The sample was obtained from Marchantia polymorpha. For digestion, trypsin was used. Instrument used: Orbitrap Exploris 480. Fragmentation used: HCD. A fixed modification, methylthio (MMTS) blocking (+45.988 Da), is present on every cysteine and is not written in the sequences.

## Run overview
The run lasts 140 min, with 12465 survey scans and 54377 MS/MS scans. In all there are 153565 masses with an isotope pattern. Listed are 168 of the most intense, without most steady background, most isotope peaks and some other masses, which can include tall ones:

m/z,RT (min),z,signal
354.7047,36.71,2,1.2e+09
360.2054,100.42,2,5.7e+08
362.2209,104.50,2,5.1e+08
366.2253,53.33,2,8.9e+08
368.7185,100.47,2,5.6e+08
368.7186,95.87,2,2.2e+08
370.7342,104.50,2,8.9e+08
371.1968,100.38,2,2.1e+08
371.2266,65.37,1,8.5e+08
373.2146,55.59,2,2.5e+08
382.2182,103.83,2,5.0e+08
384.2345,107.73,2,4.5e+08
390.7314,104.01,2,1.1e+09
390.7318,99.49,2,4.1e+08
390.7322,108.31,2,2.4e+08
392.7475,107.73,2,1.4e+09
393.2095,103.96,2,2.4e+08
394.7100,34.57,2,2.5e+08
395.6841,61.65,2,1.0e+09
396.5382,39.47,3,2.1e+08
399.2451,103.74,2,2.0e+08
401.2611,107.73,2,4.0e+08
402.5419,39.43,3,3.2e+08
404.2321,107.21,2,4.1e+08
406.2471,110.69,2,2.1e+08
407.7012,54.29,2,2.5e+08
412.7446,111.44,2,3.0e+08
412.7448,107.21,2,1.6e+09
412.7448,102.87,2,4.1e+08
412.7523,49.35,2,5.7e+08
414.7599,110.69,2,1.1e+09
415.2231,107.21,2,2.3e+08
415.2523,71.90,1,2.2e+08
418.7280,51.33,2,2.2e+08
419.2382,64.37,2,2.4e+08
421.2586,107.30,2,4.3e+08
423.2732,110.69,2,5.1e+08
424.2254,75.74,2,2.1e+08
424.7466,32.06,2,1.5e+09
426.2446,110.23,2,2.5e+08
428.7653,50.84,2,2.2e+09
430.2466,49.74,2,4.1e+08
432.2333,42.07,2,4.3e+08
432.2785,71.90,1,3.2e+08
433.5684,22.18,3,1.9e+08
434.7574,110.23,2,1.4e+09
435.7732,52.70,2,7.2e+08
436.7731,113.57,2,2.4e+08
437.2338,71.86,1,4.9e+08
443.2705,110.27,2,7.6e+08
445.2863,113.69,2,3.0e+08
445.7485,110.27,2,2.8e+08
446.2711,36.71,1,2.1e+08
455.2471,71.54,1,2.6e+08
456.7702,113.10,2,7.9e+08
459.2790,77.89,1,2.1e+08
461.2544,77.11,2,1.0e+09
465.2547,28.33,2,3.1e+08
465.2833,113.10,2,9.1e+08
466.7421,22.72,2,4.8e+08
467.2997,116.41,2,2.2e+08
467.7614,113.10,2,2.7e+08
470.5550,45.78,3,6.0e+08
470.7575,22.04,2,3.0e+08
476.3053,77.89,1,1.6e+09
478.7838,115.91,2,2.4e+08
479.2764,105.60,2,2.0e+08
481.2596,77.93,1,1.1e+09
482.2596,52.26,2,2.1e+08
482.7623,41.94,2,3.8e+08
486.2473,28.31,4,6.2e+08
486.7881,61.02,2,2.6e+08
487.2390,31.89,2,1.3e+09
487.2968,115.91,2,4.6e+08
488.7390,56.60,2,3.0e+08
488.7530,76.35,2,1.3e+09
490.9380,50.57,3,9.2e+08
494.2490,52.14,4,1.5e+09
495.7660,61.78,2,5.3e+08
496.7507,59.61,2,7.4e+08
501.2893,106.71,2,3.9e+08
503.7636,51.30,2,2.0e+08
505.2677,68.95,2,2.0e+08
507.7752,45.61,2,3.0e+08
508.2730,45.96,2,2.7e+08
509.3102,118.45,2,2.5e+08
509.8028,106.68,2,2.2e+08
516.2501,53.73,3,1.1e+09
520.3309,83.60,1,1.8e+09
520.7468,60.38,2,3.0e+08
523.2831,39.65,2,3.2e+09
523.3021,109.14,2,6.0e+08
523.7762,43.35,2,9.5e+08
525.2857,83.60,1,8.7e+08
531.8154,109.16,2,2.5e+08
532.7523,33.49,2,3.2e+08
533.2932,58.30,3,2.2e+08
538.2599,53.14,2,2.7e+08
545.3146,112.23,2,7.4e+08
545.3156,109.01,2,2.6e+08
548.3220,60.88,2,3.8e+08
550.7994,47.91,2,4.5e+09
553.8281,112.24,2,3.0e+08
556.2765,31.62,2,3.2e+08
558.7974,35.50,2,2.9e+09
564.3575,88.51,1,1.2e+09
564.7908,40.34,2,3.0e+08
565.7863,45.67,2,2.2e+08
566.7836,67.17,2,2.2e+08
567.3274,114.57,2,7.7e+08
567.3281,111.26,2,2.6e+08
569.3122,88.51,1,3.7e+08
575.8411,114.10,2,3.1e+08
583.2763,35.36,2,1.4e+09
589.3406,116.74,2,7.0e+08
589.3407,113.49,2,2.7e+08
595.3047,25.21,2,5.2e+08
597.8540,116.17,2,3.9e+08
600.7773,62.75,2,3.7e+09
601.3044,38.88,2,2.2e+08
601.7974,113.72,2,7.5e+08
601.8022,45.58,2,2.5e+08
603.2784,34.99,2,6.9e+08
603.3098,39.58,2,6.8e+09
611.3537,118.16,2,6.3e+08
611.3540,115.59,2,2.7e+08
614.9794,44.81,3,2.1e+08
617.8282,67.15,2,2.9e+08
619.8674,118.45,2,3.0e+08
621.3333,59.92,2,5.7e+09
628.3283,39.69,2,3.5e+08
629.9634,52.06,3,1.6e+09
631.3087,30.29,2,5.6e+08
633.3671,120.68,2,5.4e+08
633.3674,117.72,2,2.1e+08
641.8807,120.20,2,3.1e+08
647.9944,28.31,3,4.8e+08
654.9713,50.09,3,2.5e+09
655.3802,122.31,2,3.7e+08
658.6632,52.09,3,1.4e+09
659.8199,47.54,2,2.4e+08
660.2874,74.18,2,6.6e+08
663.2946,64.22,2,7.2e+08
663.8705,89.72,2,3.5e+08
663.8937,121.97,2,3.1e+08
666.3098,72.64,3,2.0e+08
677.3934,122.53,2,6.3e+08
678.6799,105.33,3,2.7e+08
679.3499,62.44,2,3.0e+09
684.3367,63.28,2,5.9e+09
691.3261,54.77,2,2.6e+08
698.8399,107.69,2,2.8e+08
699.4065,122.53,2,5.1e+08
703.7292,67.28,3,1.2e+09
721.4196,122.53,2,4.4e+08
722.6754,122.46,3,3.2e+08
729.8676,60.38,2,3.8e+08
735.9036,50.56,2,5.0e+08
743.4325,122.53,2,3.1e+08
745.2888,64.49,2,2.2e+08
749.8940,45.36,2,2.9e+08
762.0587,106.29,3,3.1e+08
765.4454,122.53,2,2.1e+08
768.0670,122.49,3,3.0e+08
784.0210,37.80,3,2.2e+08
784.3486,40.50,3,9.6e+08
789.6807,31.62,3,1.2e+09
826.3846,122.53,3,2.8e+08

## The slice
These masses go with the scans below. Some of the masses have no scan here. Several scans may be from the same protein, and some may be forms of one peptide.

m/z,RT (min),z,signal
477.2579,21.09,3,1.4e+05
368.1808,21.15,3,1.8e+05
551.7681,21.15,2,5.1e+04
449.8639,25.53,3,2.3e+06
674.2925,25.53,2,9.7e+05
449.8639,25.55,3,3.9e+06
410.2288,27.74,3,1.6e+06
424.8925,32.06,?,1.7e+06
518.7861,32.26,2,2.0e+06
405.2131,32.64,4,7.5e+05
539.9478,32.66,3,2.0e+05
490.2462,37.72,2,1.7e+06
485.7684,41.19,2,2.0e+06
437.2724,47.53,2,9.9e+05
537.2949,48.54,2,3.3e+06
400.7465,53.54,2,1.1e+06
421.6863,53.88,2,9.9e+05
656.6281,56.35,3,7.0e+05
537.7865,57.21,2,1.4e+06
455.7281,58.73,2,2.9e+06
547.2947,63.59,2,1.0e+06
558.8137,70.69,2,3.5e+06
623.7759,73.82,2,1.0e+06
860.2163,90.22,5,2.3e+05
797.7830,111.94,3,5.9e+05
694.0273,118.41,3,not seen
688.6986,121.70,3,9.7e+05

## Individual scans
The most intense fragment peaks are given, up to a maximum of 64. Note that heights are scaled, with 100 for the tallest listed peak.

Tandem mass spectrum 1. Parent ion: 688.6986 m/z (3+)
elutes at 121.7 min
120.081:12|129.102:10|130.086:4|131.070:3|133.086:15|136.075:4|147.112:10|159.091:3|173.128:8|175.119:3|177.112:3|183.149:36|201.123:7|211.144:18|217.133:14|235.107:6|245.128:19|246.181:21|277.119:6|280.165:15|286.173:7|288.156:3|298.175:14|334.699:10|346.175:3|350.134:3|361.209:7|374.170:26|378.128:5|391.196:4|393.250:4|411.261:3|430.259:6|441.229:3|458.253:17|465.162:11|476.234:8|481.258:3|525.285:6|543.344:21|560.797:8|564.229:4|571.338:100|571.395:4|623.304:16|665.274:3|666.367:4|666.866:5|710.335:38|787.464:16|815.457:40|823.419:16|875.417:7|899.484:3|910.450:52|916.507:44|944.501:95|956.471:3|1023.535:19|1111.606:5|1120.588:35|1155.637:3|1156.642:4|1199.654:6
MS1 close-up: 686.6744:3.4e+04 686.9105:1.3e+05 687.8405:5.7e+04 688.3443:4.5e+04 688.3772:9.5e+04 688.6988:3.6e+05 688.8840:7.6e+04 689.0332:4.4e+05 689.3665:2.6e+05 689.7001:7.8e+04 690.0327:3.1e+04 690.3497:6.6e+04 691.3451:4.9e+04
Matched peaks: y1 = 147.112 | y2 = 246.181 | y3 = 361.209 | y4 = 476.234 | y5 = 623.304 | y6 = 710.335 | y7 = 823.419 | y8 = 910.450 | y9 = 1023.535 | y10 = 1120.588 | y10++ = 560.797 | b4 = 458.253 | b5 = 571.338 | b5++ = 286.173 | b6++ = 334.699 | b7 = 815.457 | b8 = 944.501 | y1-H2O = 129.102 | y1-NH3 = 130.086 | b4-NH3 = 441.229 | a4 = 430.259 | a5 = 543.344 | a7 = 787.464 | a8 = 916.507 | internal LS-CO = 173.128 | internal LP-CO = 183.149 | internal LS = 201.123 | internal LP = 211.144 | internal PF-CO = 217.133 | internal SF = 235.107 | internal PF = 245.128 | internal FE = 277.119 | internal PLS-H2O = 280.165 | internal SIS = 288.156 | internal PLS = 298.175 | internal SFD = 350.134 | internal PFE = 374.170 | internal FDD = 378.128 | internal PLSI = 411.261 | internal SFDD = 465.162 | F immonium = 120.081
Best match: RGMILPFEPLSISFDDVK
Match probability: 99%
Alternative assignments: none close

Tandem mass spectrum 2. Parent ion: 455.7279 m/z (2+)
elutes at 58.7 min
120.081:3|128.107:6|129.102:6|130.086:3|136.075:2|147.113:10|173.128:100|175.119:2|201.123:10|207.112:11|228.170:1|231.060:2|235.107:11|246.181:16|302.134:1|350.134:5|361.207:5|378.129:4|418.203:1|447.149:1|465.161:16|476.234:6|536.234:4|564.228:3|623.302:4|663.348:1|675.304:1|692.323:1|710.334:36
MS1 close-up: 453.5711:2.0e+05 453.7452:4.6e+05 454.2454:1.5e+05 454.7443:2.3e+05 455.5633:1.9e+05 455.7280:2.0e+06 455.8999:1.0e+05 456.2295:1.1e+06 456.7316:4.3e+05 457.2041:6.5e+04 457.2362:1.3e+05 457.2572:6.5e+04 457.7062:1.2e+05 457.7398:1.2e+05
Against scan 1, this peptide measures about 1153.63 Da lighter. Recurring here: that scan's y1, y2, y3, y4, y5 and y6.
Matched peaks: y1 = 147.113 | y2 = 246.181 | y3 = 361.207 | y4 = 476.234 | y5 = 623.302 | y6 = 710.334 | b2 = 201.123 | y1-H2O = 129.102 | y1-NH3 = 130.086 | y2-H2O = 228.170 | y6-H2O = 692.323 | a2 = 173.128 | internal SF-CO = 207.112 | internal DD = 231.060 | internal SF = 235.107 | internal SFD = 350.134 | internal FDD = 378.129 | internal SFDD = 465.161 | F immonium = 120.081
Best match: SISFDDVK
Match probability: 99%
Alternative assignments: none close

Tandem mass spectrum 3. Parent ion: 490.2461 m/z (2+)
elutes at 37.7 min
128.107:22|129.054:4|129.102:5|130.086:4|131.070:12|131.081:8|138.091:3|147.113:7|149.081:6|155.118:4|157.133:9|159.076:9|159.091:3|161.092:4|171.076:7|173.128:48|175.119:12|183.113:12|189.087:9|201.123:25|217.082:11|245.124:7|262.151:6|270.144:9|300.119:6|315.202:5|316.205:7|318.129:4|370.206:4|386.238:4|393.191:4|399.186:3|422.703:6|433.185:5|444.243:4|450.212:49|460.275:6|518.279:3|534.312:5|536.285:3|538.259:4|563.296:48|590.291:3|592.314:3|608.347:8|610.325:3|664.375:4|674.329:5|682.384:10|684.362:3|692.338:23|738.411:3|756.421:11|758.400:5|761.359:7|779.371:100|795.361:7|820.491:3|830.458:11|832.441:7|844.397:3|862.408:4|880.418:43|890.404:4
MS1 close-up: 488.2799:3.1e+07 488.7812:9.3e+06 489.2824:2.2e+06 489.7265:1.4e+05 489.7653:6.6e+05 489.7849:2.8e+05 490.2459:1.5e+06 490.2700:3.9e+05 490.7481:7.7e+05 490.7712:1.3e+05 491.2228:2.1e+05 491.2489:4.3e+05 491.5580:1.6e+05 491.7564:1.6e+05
Matched peaks: y1 = 175.119 | y2 = 262.151 | y3 = 393.191 | y4 = 450.212 | y5 = 563.296 | y6 = 692.338 | y7 = 779.371 | y8 = 880.418 | b2 = 201.123 | y2-NH3 = 245.124 | y4-NH3 = 433.185 | y6-H2O = 674.329 | y7-H2O = 761.359 | y8-H2O = 862.408 | b2-H2O = 183.113 | b3-H2O = 270.144 | b4-H2O = 399.186 | a2 = 173.128 | internal TS-CO = 161.092 | internal TS-H2O = 171.076 | internal TS = 189.087 | internal SE = 217.082 | internal TSE-H2O = 300.119 | internal TSE = 318.129
Best match: VTSEIGMSR
Match probability: 99%
Alternative assignments: none close

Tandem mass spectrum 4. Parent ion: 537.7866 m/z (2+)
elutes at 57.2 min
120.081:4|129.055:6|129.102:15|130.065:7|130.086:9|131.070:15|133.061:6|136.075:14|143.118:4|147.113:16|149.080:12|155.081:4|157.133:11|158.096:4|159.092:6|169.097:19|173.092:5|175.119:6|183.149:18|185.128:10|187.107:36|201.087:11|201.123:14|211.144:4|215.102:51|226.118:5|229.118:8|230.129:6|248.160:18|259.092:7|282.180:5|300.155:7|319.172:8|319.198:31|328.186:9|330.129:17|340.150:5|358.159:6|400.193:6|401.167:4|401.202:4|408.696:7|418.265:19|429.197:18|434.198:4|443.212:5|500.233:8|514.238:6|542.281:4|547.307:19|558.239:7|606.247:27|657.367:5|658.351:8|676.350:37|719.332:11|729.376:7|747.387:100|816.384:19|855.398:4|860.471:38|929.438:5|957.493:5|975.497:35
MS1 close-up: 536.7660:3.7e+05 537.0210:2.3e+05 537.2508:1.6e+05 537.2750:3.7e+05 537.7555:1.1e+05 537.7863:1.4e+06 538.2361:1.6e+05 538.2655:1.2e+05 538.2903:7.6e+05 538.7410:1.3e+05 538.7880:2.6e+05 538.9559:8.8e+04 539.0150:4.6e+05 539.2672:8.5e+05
Matched peaks: y1 = 147.113 | y2 = 248.160 | y3 = 319.198 | y4 = 418.265 | y5 = 547.307 | y6 = 676.350 | y7 = 747.387 | y8 = 860.471 | y9 = 975.497 | b2 = 215.102 | b3 = 328.186 | y1-H2O = 129.102 | y1-NH3 = 130.086 | y7-H2O = 729.376 | y9-H2O = 957.493 | a2 = 187.107 | internal AT-H2O = 155.081 | internal IA-CO = 157.133 | internal AT = 173.092 | internal IA = 185.128 | internal AE = 201.087 | internal DI-CO = 201.123 | internal DI = 229.118 | internal EE = 259.092 | internal DIA = 300.155 | internal AEE = 330.129 | internal EEV-H2O = 340.150 | internal EEV = 358.159 | internal EVAT = 401.202 | internal DIAE = 429.197 | internal IAEE = 443.212
Best match: VDIAEEVATK
Match probability: 99%
Alternative assignments: none close

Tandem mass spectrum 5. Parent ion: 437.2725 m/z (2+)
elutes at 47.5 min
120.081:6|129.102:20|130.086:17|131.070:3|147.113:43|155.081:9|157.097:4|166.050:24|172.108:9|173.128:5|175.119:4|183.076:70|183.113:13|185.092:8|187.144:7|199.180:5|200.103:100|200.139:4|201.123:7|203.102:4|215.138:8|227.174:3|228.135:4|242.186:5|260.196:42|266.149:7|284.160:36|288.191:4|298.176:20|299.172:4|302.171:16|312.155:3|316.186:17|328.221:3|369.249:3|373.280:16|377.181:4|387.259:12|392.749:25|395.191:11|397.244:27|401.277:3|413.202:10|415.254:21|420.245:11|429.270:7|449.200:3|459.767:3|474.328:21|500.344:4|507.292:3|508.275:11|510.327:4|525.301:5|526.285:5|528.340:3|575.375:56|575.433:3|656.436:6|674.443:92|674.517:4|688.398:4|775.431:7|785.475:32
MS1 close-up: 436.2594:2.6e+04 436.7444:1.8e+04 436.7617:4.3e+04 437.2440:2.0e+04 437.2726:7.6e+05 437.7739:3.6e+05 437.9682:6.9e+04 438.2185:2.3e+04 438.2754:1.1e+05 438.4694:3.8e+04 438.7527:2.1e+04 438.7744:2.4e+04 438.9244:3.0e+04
Matched peaks: y1 = 147.113 | y2 = 260.196 | y3 = 373.280 | y4 = 474.328 | y5 = 575.375 | y5++ = 288.191 | y6 = 674.443 | b2 = 200.103 | b3 = 299.172 | y1-H2O = 129.102 | y1-NH3 = 130.086 | y2-H2O = 242.186 | y6-H2O = 656.436 | y7-NH3 = 785.475 | y7-H2O++ = 392.749 | b2-NH3 = 183.076 | a2 = 172.108 | internal VT-CO = 173.128 | internal VT-H2O = 183.113 | internal TT-H2O = 185.092 | internal TL-CO = 187.144 | internal LI-CO = 199.180 | internal QV-CO = 200.139 | internal VT = 201.123 | internal TT = 203.102 | internal TL = 215.138 | internal LI = 227.174 | internal QV = 228.135 | internal VTT-H2O = 284.160 | internal TTL-H2O = 298.176 | internal VTT = 302.171 | internal TTL = 316.186 | internal TLI = 328.221 | internal VTTL = 415.254 | internal TTLI = 429.270
Best match: AQVTTLIK
Match probability: 99%
Alternative assignments: none close

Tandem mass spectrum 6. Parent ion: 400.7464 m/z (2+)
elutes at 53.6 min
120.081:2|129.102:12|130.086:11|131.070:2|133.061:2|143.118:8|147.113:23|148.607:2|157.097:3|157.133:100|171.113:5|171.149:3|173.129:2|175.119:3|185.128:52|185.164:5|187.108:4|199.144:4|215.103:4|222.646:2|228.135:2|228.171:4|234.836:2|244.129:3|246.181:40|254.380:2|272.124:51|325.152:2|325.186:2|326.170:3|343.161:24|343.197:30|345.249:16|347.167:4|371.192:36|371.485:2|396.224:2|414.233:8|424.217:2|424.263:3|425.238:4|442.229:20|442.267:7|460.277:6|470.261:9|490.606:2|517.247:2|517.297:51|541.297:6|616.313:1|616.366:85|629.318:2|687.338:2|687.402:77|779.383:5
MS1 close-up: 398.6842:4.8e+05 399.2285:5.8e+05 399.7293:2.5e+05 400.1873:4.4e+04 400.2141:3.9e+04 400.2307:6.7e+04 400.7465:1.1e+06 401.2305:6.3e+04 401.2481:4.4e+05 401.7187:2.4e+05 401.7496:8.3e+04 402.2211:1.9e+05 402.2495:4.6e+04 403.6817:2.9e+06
Matched peaks: y1 = 147.113 | y2 = 246.181 | y3 = 345.249 | y4 = 460.277 | y5 = 517.297 | y6 = 616.366 | y7 = 687.402 | b2 = 185.128 | y1-H2O = 129.102 | y1-NH3 = 130.086 | y2-H2O = 228.171 | y4-H2O = 442.267 | a2 = 157.133 | internal AV-CO = 143.118 | internal VG = 157.097 | internal AV = 171.113 | internal VV-CO = 171.149 | internal DV-CO = 187.108 | internal VV = 199.144 | internal DV = 215.103 | internal AVG = 228.135 | internal VGD = 272.124 | internal AVGD = 343.161 | internal VGDV = 371.192
Best match: LAVGDVVK
Match probability: 99%
Alternative assignments: none close

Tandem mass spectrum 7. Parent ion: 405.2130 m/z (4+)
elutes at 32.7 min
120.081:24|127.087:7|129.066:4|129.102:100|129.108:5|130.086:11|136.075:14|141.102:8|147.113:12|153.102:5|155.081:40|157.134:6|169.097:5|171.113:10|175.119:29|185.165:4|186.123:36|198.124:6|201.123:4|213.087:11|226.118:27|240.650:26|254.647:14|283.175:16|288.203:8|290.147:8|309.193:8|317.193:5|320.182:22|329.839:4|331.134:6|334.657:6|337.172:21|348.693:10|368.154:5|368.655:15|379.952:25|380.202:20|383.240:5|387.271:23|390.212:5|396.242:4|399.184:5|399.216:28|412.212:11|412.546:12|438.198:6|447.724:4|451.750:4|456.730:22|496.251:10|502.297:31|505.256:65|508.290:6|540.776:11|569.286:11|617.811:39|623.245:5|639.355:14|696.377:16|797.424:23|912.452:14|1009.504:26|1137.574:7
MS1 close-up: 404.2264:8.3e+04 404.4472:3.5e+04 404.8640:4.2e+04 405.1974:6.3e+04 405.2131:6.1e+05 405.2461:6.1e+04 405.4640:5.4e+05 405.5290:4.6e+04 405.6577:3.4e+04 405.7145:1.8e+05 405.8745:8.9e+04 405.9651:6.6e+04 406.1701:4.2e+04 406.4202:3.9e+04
Matched peaks: y1 = 175.119 | y2 = 288.203 | y3 = 387.271 | y4 = 502.297 | y5 = 639.355 | y5++ = 320.182 | y6 = 696.377 | y6++ = 348.693 | y7 = 797.424 | y7++ = 399.216 | y8 = 912.452 | y8++ = 456.730 | y9 = 1009.504 | y9++ = 505.256 | y9+++ = 337.172 | y10++ = 540.776 | y11++ = 569.286 | y12++ = 617.811 | y12+++ = 412.212 | y15++++ = 379.952 | y7-H2O++ = 390.212 | y8-H2O++ = 447.724 | y9-H2O++ = 496.251 | a2 = 171.113 | internal PG-CO = 127.087 | internal GA = 129.066 | internal AP-CO = 141.102 | internal PG = 155.081 | internal AP = 169.097 | internal GK = 186.123 | internal PD = 213.087 | internal PGA = 226.118 | internal PGK = 283.175 | internal PGAPD = 438.198 | internal PGKPGA = 508.290 | internal PDTGHD = 623.245 | y15++++ isotope = 380.202 | y12+++ isotope = 412.546
Best match: TPGKPGAPDTGHDVLR
Match probability: 99%
Alternative assignments: none close

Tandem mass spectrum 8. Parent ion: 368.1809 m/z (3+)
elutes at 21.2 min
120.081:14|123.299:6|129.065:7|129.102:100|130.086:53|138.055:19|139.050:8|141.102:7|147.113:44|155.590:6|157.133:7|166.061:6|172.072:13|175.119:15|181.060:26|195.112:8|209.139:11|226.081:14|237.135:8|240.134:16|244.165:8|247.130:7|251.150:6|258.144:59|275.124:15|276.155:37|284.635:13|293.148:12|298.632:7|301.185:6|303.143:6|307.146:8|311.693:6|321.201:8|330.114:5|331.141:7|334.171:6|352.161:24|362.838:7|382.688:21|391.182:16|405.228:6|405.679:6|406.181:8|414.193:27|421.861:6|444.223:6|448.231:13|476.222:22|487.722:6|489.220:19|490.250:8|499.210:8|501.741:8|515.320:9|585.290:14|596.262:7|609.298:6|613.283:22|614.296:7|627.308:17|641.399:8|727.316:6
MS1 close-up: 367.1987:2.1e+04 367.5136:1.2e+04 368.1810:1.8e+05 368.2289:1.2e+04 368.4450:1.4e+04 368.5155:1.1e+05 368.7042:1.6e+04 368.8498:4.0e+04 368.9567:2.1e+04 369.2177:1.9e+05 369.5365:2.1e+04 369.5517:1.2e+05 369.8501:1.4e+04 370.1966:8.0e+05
Matched peaks: y1 = 147.113 | y2 = 276.155 | y3 = 391.182 | y4 = 490.250 | y5 = 627.308 | y6++ = 382.688 | b2 = 226.081 | b4 = 476.222 | b5 = 613.283 | b5++ = 307.146 | b7++ = 414.193 | y1-H2O = 129.102 | y1-NH3 = 130.086 | y2-H2O = 258.144 | y5-H2O = 609.298 | b5-NH3 = 596.262 | b5-NH3++ = 298.632 | b7-NH3++ = 405.679 | a4 = 448.231 | a5 = 585.290 | internal HV-CO = 209.139 | internal HV = 237.135 | internal HH-CO = 247.130 | internal LH = 251.150 | internal HH = 275.124 | internal HVD = 352.161 | internal HHVD = 489.220
Best match: [Gln->pyro-Glu]-QNLHHVDEK
Match probability: 99%
Alternative assignments: none close

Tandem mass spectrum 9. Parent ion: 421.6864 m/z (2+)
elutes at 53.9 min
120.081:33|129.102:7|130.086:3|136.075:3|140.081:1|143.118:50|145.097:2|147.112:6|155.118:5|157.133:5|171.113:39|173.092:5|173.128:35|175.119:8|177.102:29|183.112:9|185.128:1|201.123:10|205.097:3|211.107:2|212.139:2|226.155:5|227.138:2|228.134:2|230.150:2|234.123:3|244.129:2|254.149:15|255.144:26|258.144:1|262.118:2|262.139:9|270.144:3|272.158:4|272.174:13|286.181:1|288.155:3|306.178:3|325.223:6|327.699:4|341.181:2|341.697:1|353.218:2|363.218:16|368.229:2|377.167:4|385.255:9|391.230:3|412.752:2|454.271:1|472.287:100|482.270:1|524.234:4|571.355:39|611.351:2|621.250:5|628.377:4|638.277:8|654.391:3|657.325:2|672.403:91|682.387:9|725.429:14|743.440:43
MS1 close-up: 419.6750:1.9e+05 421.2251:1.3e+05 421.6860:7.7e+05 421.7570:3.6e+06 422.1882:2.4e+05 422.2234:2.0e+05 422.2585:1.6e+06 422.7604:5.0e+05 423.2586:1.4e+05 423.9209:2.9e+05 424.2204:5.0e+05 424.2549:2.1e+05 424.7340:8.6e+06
Matched peaks: y1 = 147.112 | y2 = 262.139 | y3 = 377.167 | y4 = 524.234 | y5 = 638.277 | b2 = 205.097 | y1-H2O = 129.102 | y1-NH3 = 130.086 | y2-H2O = 244.129 | y5-NH3 = 621.250 | a2 = 177.102 | F immonium = 120.081
Best match: GFNFDDK
Match probability: 85%
Alternative assignments: none close
Probable second peptide in the scan: VATVSLPR, charge 2, m/z 421.76; its peaks: b2 = 171.113 | y1 = 175.119 | b3 = 272.158 | y3 = 385.255 | y4 = 472.287 | y5 = 571.355 | y6 = 672.403 | y7 = 743.440

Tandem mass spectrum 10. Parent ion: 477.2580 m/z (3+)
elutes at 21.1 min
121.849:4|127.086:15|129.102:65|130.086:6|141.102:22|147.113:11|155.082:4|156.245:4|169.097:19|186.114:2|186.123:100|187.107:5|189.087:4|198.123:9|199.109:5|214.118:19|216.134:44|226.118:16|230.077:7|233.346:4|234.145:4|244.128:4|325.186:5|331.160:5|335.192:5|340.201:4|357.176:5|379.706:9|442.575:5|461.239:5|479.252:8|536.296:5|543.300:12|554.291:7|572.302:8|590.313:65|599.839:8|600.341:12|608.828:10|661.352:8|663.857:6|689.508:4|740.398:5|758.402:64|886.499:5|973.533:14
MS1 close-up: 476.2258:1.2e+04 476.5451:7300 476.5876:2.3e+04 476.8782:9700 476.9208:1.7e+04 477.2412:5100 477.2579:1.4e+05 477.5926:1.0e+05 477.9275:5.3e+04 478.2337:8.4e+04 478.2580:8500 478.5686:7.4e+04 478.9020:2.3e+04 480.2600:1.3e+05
Matched peaks: y1 = 147.113 | y2 = 234.145 | y3 = 335.192 | y6 = 590.313 | y7 = 661.352 | y8 = 758.402 | y8++ = 379.706 | y9 = 886.499 | y10 = 973.533 | y13++ = 608.828 | b2 = 214.118 | y1-H2O = 129.102 | y1-NH3 = 130.086 | y2-H2O = 216.134 | y6-H2O = 572.302 | y8-H2O = 740.398 | a2 = 186.123 | internal PG-CO = 127.086 | internal PA-CO = 141.102 | internal PG = 155.082 | internal PA = 169.097 | internal SV = 187.107 | internal TS = 189.087 | internal APG = 226.118 | internal VGS = 244.128 | internal GSVS = 331.160 | internal PGTT = 357.176
Best match: NVGSVSKPAPGTTSK
Match probability: 99%
Alternative assignments: none close

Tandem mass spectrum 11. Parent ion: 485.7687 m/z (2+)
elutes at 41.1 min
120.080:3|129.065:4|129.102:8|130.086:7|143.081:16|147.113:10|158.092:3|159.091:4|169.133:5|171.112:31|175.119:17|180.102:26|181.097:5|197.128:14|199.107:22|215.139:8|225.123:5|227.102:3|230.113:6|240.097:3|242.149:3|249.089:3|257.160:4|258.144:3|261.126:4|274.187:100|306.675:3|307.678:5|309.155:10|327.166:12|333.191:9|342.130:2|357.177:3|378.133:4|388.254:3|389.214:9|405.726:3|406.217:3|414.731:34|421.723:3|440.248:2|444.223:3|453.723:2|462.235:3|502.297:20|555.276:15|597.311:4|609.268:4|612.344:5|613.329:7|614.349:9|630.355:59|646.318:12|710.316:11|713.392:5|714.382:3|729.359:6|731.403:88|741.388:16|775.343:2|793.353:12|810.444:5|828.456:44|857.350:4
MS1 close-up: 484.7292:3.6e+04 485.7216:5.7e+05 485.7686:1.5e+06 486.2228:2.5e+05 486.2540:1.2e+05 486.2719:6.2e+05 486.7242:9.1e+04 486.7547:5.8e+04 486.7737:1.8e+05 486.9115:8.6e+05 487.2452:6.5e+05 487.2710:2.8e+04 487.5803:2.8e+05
Matched peaks: y1 = 175.119 | y2 = 274.187 | y3 = 389.214 | y4 = 502.297 | y5 = 630.355 | y6 = 731.403 | y7 = 828.456 | y7++ = 414.731 | b2 = 143.081 | y1-NH3 = 158.092 | y2-NH3 = 257.160 | y5-H2O = 612.344 | y5-NH3 = 613.329 | y5-H2O++ = 306.675 | y6-H2O = 713.392 | y6-NH3 = 714.382 | y7-H2O = 810.444 | y7-H2O++ = 405.726 | y7-NH3++ = 406.217 | internal PT-CO = 171.112 | internal PT-H2O = 181.097 | internal PT = 199.107 | internal TQ = 230.113 | internal QL = 242.149 | internal PTQ-H2O = 309.155 | internal PTQ = 327.166 | internal QLD = 357.177 | internal PTQL = 440.248 | internal PTQLD = 555.276
Best match: AAPTQLDVR
Match probability: 99%
Alternative assignments: none close

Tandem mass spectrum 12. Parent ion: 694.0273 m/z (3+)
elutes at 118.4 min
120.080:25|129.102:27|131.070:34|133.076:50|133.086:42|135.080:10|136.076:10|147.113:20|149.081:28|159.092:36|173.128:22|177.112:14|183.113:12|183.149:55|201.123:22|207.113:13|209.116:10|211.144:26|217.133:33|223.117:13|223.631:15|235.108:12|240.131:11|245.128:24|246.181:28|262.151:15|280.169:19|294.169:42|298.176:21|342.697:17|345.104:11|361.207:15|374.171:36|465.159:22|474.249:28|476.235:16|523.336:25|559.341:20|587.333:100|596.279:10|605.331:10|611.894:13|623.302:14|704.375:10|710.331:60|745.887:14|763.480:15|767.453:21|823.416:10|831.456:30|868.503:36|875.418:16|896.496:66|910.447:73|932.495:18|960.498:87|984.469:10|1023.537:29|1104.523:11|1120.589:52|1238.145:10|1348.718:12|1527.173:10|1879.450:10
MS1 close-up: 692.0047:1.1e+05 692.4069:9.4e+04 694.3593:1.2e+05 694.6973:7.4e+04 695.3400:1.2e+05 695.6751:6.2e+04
Relative to scan 1, this peptide measures about 15.99 Da heavier. The peaks in common include scan 1's y3, y4, y5, y6, y7, y8, y9 and y10. Shifted by that mass, divided by the ion's charge: that scan's b4 to 474.249, b5 to 587.333, b5++ to 294.169, b6++ to 342.697, b7 to 831.456.
Matched peaks: y1 = 147.113 | y2 = 246.181 | y3 = 361.207 | y4 = 476.235 | y5 = 623.302 | y6 = 710.331 | y7 = 823.416 | y8 = 910.447 | y9 = 1023.537 | y10 = 1120.589 | b4 = 474.249 | b5 = 587.333 | b5++ = 294.169 | b6++ = 342.697 | b7 = 831.456 | b8 = 960.498 | y1-H2O = 129.102 | b5-CH4SO = 523.336 | b7-CH4SO = 767.453 | b8-CH4SO = 896.496 | a5 = 559.341 | a8 = 932.495 | internal PLS = 298.176 | internal PFE = 374.171 | internal SFDD = 465.159 | F immonium = 120.080
Best match: RGM[Oxidation]ILPFEPLSISFDDVK
Match probability: 99%
Alternative assignments: none close

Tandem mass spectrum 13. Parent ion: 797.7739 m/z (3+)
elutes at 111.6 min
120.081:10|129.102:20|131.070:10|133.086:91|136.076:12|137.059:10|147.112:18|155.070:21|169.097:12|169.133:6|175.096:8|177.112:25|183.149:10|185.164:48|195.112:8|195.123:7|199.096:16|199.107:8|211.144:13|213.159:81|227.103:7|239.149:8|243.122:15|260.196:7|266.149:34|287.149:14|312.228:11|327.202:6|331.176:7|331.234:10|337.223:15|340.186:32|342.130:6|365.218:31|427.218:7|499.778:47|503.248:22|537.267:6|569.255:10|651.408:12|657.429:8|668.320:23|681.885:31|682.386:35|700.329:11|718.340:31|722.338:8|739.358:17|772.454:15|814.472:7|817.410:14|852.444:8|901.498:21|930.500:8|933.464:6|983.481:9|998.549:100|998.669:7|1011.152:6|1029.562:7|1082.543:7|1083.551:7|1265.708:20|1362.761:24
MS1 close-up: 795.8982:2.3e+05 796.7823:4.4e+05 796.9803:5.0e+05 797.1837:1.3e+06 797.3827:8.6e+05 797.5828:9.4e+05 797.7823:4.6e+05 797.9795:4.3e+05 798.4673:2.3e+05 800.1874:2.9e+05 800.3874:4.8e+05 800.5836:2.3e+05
Matched peaks: y1 = 147.112 | y2 = 260.196 | y3 = 331.234 | y6 = 657.429 | y7 = 772.454 | y9 = 998.549 | y9++ = 499.778 | y12 = 1265.708 | y13 = 1362.761 | y13++ = 681.885 | b2 = 213.159 | b3 = 312.228 | b6 = 651.408 | b7 = 814.472 | b8 = 901.498 | b9 = 1029.562 | y1-H2O = 129.102 | a2 = 185.164 | internal PA = 169.097 | internal PL-CO = 183.149 | internal PP = 195.112 | internal PE-CO = 199.107 | internal PL = 211.144 | internal PE = 227.103 | internal PPA = 266.149 | internal LNV = 327.202 | internal PLE = 340.186 | internal PED = 342.130 | internal PPAV = 365.218 | internal PLEY = 503.248 | internal PEDLN = 569.255 | internal PEDLNV = 668.320 | internal PLEYSQ = 718.340 | Y immonium = 136.076 | y13++ isotope = 682.386
Best match: VIVPLEYSQPPAVPEDLNVAIK
Match probability: 99%
Alternative assignments: none close

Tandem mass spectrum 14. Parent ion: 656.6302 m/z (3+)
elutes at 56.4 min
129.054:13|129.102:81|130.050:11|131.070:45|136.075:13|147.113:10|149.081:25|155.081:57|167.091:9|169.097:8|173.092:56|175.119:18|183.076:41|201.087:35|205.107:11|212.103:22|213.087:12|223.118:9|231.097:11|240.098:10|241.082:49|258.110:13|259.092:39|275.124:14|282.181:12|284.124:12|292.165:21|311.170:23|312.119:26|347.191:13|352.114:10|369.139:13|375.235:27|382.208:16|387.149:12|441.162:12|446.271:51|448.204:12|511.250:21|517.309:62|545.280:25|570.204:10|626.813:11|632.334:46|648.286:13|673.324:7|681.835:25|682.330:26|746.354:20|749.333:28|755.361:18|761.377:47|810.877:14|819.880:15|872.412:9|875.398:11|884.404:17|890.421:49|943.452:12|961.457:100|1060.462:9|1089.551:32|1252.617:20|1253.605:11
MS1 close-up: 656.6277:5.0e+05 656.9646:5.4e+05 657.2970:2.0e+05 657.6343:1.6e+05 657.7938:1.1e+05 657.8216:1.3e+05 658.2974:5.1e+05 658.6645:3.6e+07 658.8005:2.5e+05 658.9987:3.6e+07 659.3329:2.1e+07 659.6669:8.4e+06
Matched peaks: y1 = 175.119 | y3 = 375.235 | y4 = 446.271 | y5 = 517.309 | y6 = 632.334 | y7 = 761.377 | y8 = 890.421 | y9 = 961.457 | y10 = 1089.551 | y10++ = 545.280 | y11 = 1252.617 | y11++ = 626.813 | y13++ = 755.361 | y14++ = 819.880 | y15++ = 884.404 | b2 = 201.087 | y8-H2O = 872.412 | y9-H2O = 943.452 | y12-H2O++ = 681.835 | y12-NH3++ = 682.330 | y13-H2O++ = 746.354 | y14-H2O++ = 810.877 | y15-H2O++ = 875.398 | b2-H2O = 183.076 | b3-H2O = 312.119 | b4-H2O = 441.162 | b5-H2O = 570.204 | b9-H2O = 1060.462 | a2 = 173.092 | internal EE-CO = 231.097 | internal EQ-H2O = 240.098 | internal EE-H2O = 241.082 | internal EQ = 258.110 | internal EE = 259.092 | internal YK = 292.165 | internal EEQ-H2O = 369.139 | internal EEQ = 387.149 | Y immonium = 136.075
Best match: EAEEEQYKAEEDAASLR
Match probability: 99%
Alternative assignments: none close

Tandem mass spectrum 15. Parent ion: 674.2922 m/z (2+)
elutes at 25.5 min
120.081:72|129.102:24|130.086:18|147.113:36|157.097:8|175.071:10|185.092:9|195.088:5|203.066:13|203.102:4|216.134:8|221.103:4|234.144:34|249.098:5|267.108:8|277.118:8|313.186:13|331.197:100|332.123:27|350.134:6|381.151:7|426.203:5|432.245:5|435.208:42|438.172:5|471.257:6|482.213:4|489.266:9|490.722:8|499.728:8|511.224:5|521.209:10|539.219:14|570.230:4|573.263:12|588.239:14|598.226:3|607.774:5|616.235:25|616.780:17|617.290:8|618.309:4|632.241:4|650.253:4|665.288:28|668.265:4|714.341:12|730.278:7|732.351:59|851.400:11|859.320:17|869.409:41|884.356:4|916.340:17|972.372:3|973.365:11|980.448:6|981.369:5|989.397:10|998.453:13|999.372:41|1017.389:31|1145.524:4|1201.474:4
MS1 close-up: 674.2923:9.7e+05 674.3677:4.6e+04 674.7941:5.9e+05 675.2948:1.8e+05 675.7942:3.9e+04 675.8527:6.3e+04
Matched peaks: y1 = 147.113 | y2 = 234.144 | y3 = 331.197 | y4 = 432.245 | y5 = 489.266 | y6 = 618.309 | y8 = 732.351 | y9 = 869.409 | y9++ = 435.208 | y10 = 998.453 | y10++ = 499.728 | y11 = 1145.524 | y11++ = 573.263 | y12++ = 616.780 | b2 = 203.066 | b3 = 350.134 | b5 = 616.235 | b7 = 730.278 | b8 = 859.320 | b9 = 916.340 | b10 = 1017.389 | b12 = 1201.474 | y1-H2O = 129.102 | y1-NH3 = 130.086 | y2-H2O = 216.134 | y3-H2O = 313.186 | y5-H2O = 471.257 | y8-H2O = 714.341 | y9-H2O = 851.400 | y9-H2O++ = 426.203 | y10-H2O = 980.448 | y10-H2O++ = 490.722 | y12-H2O++ = 607.774 | b3-H2O = 332.123 | b5-H2O = 598.226 | b10-H2O = 999.372 | a2 = 175.071 | a5 = 588.239 | a10 = 989.397 | prec-H2O++ = 665.288 | internal PS-CO = 157.097 | internal PS = 185.092 | internal HG = 195.088 | internal EH-H2O = 249.098 | internal EH = 267.108 | internal FE = 277.118 | internal EHGG = 381.151 | F immonium = 120.081
Best match: DSFEHGGEGTPSK
Match probability: 99%
Alternative assignments: none close

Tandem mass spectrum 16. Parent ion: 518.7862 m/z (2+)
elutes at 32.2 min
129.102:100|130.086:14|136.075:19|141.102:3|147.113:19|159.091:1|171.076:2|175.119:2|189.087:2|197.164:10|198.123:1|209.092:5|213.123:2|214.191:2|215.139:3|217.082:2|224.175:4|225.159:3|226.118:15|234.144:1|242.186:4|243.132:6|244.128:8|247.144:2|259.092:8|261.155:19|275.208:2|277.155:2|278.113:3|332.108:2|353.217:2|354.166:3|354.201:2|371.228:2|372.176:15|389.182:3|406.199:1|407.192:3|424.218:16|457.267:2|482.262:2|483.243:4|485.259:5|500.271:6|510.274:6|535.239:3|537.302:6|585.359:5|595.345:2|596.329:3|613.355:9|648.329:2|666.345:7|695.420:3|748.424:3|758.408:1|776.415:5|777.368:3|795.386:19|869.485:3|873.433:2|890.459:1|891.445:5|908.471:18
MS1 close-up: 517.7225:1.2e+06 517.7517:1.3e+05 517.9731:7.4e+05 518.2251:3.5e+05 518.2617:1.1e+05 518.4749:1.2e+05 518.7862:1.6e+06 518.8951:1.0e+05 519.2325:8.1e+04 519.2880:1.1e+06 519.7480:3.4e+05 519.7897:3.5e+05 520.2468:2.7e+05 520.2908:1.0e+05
Matched peaks: y1 = 147.113 | y2 = 261.155 | y3 = 424.218 | y4 = 537.302 | y5 = 666.345 | y6 = 795.386 | y7 = 908.471 | b2 = 242.186 | b3 = 371.228 | b4 = 500.271 | b5 = 613.355 | b6 = 776.415 | b7 = 890.459 | y1-H2O = 129.102 | y1-NH3 = 130.086 | y2-NH3 = 244.128 | y3-NH3 = 407.192 | y5-H2O = 648.329 | y7-NH3 = 891.445 | b2-H2O = 224.175 | b2-NH3 = 225.159 | b3-H2O = 353.217 | b3-NH3 = 354.201 | b4-H2O = 482.262 | b4-NH3 = 483.243 | b5-H2O = 595.345 | b5-NH3 = 596.329 | b6-H2O = 758.408 | b7-NH3 = 873.433 | a2 = 214.191 | a5 = 585.359 | a6 = 748.424 | prec-NH3++ = 510.274 | internal LE-CO = 215.139 | internal LE = 243.132 | internal EE = 259.092 | internal IY = 277.155 | internal YN = 278.113 | internal LEE-H2O = 354.166 | internal LEE = 372.176 | internal EIY = 406.199 | internal LEEI = 485.259 | internal EEIY = 535.239 | Y immonium = 136.075
Best match: KLEEIYNK
Match probability: 99%
Alternative assignments: none close

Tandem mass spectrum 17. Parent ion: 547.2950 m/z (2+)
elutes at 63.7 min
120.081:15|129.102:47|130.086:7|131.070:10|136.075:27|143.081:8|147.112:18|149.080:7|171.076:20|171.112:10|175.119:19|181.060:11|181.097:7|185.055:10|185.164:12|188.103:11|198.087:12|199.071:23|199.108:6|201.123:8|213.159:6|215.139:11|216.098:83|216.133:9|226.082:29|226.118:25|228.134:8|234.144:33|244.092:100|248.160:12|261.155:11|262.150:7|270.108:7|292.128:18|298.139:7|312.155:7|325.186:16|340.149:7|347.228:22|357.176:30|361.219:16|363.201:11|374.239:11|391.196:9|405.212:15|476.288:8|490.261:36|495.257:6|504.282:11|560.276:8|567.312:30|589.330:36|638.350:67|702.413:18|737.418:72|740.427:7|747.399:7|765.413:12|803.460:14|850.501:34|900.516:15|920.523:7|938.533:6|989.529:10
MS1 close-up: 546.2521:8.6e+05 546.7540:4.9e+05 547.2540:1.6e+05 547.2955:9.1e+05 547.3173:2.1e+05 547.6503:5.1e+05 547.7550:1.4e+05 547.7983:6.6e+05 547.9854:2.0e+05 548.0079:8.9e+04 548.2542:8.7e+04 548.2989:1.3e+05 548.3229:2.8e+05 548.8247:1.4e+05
Matched peaks: y1 = 147.112 | y2 = 261.155 | y3 = 374.239 | y6 = 765.413 | b2 = 216.098 | y1-H2O = 129.102 | y1-NH3 = 130.086 | y6-H2O = 747.399 | b2-H2O = 198.087 | b2-NH3 = 199.071 | b3-NH3 = 312.155 | a2 = 188.103 | Y immonium = 136.075
Best match: NTIEYVLNK
Match probability: 85%
Alternative assignments: none close

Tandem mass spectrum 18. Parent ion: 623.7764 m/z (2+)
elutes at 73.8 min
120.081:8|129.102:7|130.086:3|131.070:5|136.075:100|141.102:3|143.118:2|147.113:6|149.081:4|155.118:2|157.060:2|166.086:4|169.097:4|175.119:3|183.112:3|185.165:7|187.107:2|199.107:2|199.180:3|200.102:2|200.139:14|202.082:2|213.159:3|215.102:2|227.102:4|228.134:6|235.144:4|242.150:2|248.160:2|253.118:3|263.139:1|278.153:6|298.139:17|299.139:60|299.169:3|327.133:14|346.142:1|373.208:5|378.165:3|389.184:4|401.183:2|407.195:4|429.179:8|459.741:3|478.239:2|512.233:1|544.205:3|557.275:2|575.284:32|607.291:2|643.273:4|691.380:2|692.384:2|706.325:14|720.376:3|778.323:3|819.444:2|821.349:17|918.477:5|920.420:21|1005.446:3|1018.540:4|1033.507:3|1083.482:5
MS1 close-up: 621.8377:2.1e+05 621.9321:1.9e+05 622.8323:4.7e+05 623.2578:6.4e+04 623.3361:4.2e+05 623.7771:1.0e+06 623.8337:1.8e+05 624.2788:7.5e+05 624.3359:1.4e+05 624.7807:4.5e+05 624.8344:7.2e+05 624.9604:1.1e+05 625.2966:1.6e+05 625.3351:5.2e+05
Matched peaks: y1 = 147.113 | y2 = 278.153 | y3 = 407.195 | y5 = 575.284 | y6 = 706.325 | y7 = 821.349 | y8 = 920.420 | y9 = 1083.482 | b2 = 327.133 | y1-H2O = 129.102 | y1-NH3 = 130.086 | y3-H2O = 389.184 | y5-H2O = 557.275 | a2 = 299.139 | internal PA-CO = 141.102 | internal PA = 169.097 | internal VD-CO = 187.107 | internal VD = 215.102 | internal YV-CO = 235.144 | internal YV = 263.139 | internal PAE = 298.139 | internal VDM = 346.142 | internal YVD = 378.165 | internal MPAE = 429.179 | Y immonium = 136.075
Best match: YYVDMPAEMK
Match probability: 99%
Alternative assignments: none close

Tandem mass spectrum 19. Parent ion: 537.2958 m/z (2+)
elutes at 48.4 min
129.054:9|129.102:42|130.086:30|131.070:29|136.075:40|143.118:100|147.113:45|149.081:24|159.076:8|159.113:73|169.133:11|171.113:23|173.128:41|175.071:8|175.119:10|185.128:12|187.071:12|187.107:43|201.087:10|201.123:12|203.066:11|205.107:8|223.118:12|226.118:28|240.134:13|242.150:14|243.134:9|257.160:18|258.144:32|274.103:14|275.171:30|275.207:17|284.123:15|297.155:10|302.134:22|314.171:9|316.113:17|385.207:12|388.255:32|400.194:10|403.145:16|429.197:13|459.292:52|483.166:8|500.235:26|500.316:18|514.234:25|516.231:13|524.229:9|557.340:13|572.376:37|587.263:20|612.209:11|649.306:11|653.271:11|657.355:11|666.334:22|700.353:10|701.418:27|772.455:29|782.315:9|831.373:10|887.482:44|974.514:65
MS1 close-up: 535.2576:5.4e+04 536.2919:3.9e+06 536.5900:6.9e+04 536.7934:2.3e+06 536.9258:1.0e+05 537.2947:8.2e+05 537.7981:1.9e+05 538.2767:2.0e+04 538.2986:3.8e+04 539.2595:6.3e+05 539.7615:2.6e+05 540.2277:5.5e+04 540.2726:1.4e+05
Matched peaks: y1 = 147.113 | y2 = 275.171 | y3 = 388.255 | y4 = 459.292 | y5 = 572.376 | y6 = 701.418 | y7 = 772.455 | y8 = 887.482 | y9 = 974.514 | b2 = 187.107 | b3 = 302.134 | y1-H2O = 129.102 | y1-NH3 = 130.086 | y2-H2O = 257.160 | y2-NH3 = 258.144 | b3-H2O = 284.123 | a2 = 159.113 | internal DA-CO = 159.076 | internal SD-CO = 175.071 | internal IA = 185.128 | internal DA = 187.071 | internal AE = 201.087 | internal SD = 203.066 | internal LQ = 242.150 | internal EI = 243.134 | internal SDA = 274.103 | internal AEI = 314.171 | internal DAE = 316.113 | internal AEIA = 385.207 | internal SDAE = 403.145 | internal DAEI = 429.197
Best match: VSDAEIALQK
Match probability: 99%
Alternative assignments: none close

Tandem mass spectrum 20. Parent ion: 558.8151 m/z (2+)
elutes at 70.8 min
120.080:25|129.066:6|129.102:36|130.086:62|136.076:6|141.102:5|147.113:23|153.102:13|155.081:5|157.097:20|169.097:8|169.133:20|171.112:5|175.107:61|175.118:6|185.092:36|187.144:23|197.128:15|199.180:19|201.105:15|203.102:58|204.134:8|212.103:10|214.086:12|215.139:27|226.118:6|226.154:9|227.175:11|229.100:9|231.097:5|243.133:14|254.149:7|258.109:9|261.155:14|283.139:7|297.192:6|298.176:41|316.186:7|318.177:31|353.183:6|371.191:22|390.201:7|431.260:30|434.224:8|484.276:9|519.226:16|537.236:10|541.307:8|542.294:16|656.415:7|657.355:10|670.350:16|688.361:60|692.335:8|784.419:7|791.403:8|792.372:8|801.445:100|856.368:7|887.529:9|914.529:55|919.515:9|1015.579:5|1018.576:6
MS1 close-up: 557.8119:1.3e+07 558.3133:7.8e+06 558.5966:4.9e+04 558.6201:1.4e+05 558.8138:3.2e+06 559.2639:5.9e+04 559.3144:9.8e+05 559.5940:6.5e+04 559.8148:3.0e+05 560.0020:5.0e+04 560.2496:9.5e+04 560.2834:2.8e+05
Matched peaks: y1 = 147.113 | y2 = 261.155 | y3 = 318.177 | y4 = 431.260 | y6 = 688.361 | y7 = 801.445 | y8 = 914.529 | y9 = 1015.579 | b2 = 203.102 | b3 = 316.186 | y1-H2O = 129.102 | y1-NH3 = 130.086 | y5-NH3 = 542.294 | y6-H2O = 670.350 | y7-NH3 = 784.419 | b2-H2O = 185.092 | b3-H2O = 298.176 | a2 = 175.107 | internal LG = 171.112 | internal TI-CO = 187.144 | internal TI-H2O = 197.128 | internal IL-CO = 199.180 | internal TI = 215.139 | internal IL = 227.175 | internal EQ = 258.109 | internal LEQ-H2O = 353.183 | internal LEQ = 371.191 | internal ILEQ = 484.276
Best match: TTILEQLGNK
Match probability: 99%
Alternative assignments: none close
Probable second peptide in the scan: EIFM[Oxidation]PALSSTM[Oxidation]TEGK, charge 3, m/z 558.60; its peaks: y2 = 204.134 | b2 = 243.133 | b3 = 390.201 | y4 = 434.224 | b4 = 537.236 | y8 = 856.368

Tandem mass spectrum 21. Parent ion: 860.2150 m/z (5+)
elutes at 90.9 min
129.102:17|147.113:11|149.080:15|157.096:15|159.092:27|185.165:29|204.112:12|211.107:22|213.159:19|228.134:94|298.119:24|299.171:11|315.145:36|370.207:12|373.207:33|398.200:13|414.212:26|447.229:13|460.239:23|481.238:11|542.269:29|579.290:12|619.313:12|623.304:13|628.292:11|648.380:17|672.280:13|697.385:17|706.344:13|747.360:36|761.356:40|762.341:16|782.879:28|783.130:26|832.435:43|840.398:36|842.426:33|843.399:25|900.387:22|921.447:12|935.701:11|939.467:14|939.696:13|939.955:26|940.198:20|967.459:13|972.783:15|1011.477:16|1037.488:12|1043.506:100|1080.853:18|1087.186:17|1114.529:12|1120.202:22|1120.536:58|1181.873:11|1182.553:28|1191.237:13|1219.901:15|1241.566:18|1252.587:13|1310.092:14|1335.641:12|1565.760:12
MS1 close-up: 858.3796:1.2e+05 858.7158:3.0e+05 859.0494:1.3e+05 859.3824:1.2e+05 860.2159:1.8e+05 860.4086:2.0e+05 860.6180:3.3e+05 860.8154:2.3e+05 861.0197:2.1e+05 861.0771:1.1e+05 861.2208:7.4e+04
Matched peaks: none
Best match: not identified

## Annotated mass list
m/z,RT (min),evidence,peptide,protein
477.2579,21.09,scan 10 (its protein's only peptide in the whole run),NVGSVSKPAPGTTSK,Anaphase-promoting complex subunit 4-like WD40 domain-containing protein (A0AAF6B0N6) (rests on one peptide)
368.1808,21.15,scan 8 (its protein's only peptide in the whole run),[Gln->pyro-Glu]-QNLHHVDEK,Dof-type domain-containing protein (A0A2R6X304) (rests on one peptide)
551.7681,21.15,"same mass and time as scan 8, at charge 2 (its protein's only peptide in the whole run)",[Gln->pyro-Glu]-QNLHHVDEK,Dof-type domain-containing protein (A0A2R6X304) (rests on one peptide)
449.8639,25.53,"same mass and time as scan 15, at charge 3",DSFEHGGEGTPSK,ABC transporter domain-containing protein (A0A176W2H0)
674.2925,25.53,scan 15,DSFEHGGEGTPSK,ABC transporter domain-containing protein (A0A176W2H0)
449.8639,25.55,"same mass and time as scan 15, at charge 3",DSFEHGGEGTPSK,ABC transporter domain-containing protein (A0A176W2H0)
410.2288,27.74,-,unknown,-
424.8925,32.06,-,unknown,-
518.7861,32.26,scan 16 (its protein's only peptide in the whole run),KLEEIYNK,EF-hand domain-containing protein (A0A176VIC0) (rests on one peptide)
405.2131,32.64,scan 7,TPGKPGAPDTGHDVLR,Uncharacterized protein (A0A176WKB7)
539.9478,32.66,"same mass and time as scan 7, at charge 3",TPGKPGAPDTGHDVLR,Uncharacterized protein (A0A176WKB7)
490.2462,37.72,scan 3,VTSEIGMSR,ABC transporter domain-containing protein (A0A176W2H0)
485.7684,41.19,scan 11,AAPTQLDVR,ABC transporter domain-containing protein (A0A176W2H0)
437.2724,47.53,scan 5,AQVTTLIK,Phospholipid-transporting ATPase (A0A176WGP7)
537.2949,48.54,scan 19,VSDAEIALQK,RCK N-terminal domain-containing protein (A0A2R6WVD4)
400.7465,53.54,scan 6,LAVGDVVK,Phospholipid-transporting ATPase (A0A176WGP7)
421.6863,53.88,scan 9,GFNFDDK,Phospholipid-transporting ATPase (A0A176WGP7)
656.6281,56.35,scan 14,EAEEEQYKAEEDAASLR,Uncharacterized protein (A0A176WKB7)
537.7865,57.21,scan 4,VDIAEEVATK,RCK N-terminal domain-containing protein (A0A2R6WVD4)
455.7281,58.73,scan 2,SISFDDVK,ABC transporter domain-containing protein (A0A176W2H0)
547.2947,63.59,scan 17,NTIEYVLNK,ABC transporter domain-containing protein (A0A176W2H0)
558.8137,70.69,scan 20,TTILEQLGNK,ABC transporter domain-containing protein (A0A176W2H0)
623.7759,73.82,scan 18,YYVDMPAEMK,ABC transporter domain-containing protein (A0A176W2H0)
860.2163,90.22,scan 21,unknown,-
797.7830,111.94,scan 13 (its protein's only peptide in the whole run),VIVPLEYSQPPAVPEDLNVAIK,ATP citrate synthase (A0A176VT24) (rests on one peptide)
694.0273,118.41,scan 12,RGM[Oxidation]ILPFEPLSISFDDVK,ABC transporter domain-containing protein (A0A176W2H0)
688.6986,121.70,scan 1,RGMILPFEPLSISFDDVK,ABC transporter domain-containing protein (A0A176W2H0)

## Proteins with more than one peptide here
- Scans 1, 2, 3, 11, 12, 15, 17, 18 and 20: 8 peptides of ABC transporter domain-containing protein (AXG93_473s1180, A0A176W2H0). These scans cover residues 82-100, 174-182, 865-873 and 892-932 of its 1517 residues.
- Scans 4 and 19: 2 peptides of RCK N-terminal domain-containing protein (MARPO_0055s0072, A0A2R6WVD4). These scans cover residues 488-497 and 559-568 of its 1321 residues.
- Scans 5, 6 and 9: 3 peptides of Phospholipid-transporting ATPase (AXG93_2278s1440, A0A176WGP7). These scans cover residues 150-157, 470-476 and 828-835 of its 1279 residues.
- Scans 7 and 14: 2 peptides of Uncharacterized protein (AXG93_632s1160, A0A176WKB7). These scans cover residues 40-56 and 316-331 of its 405 residues.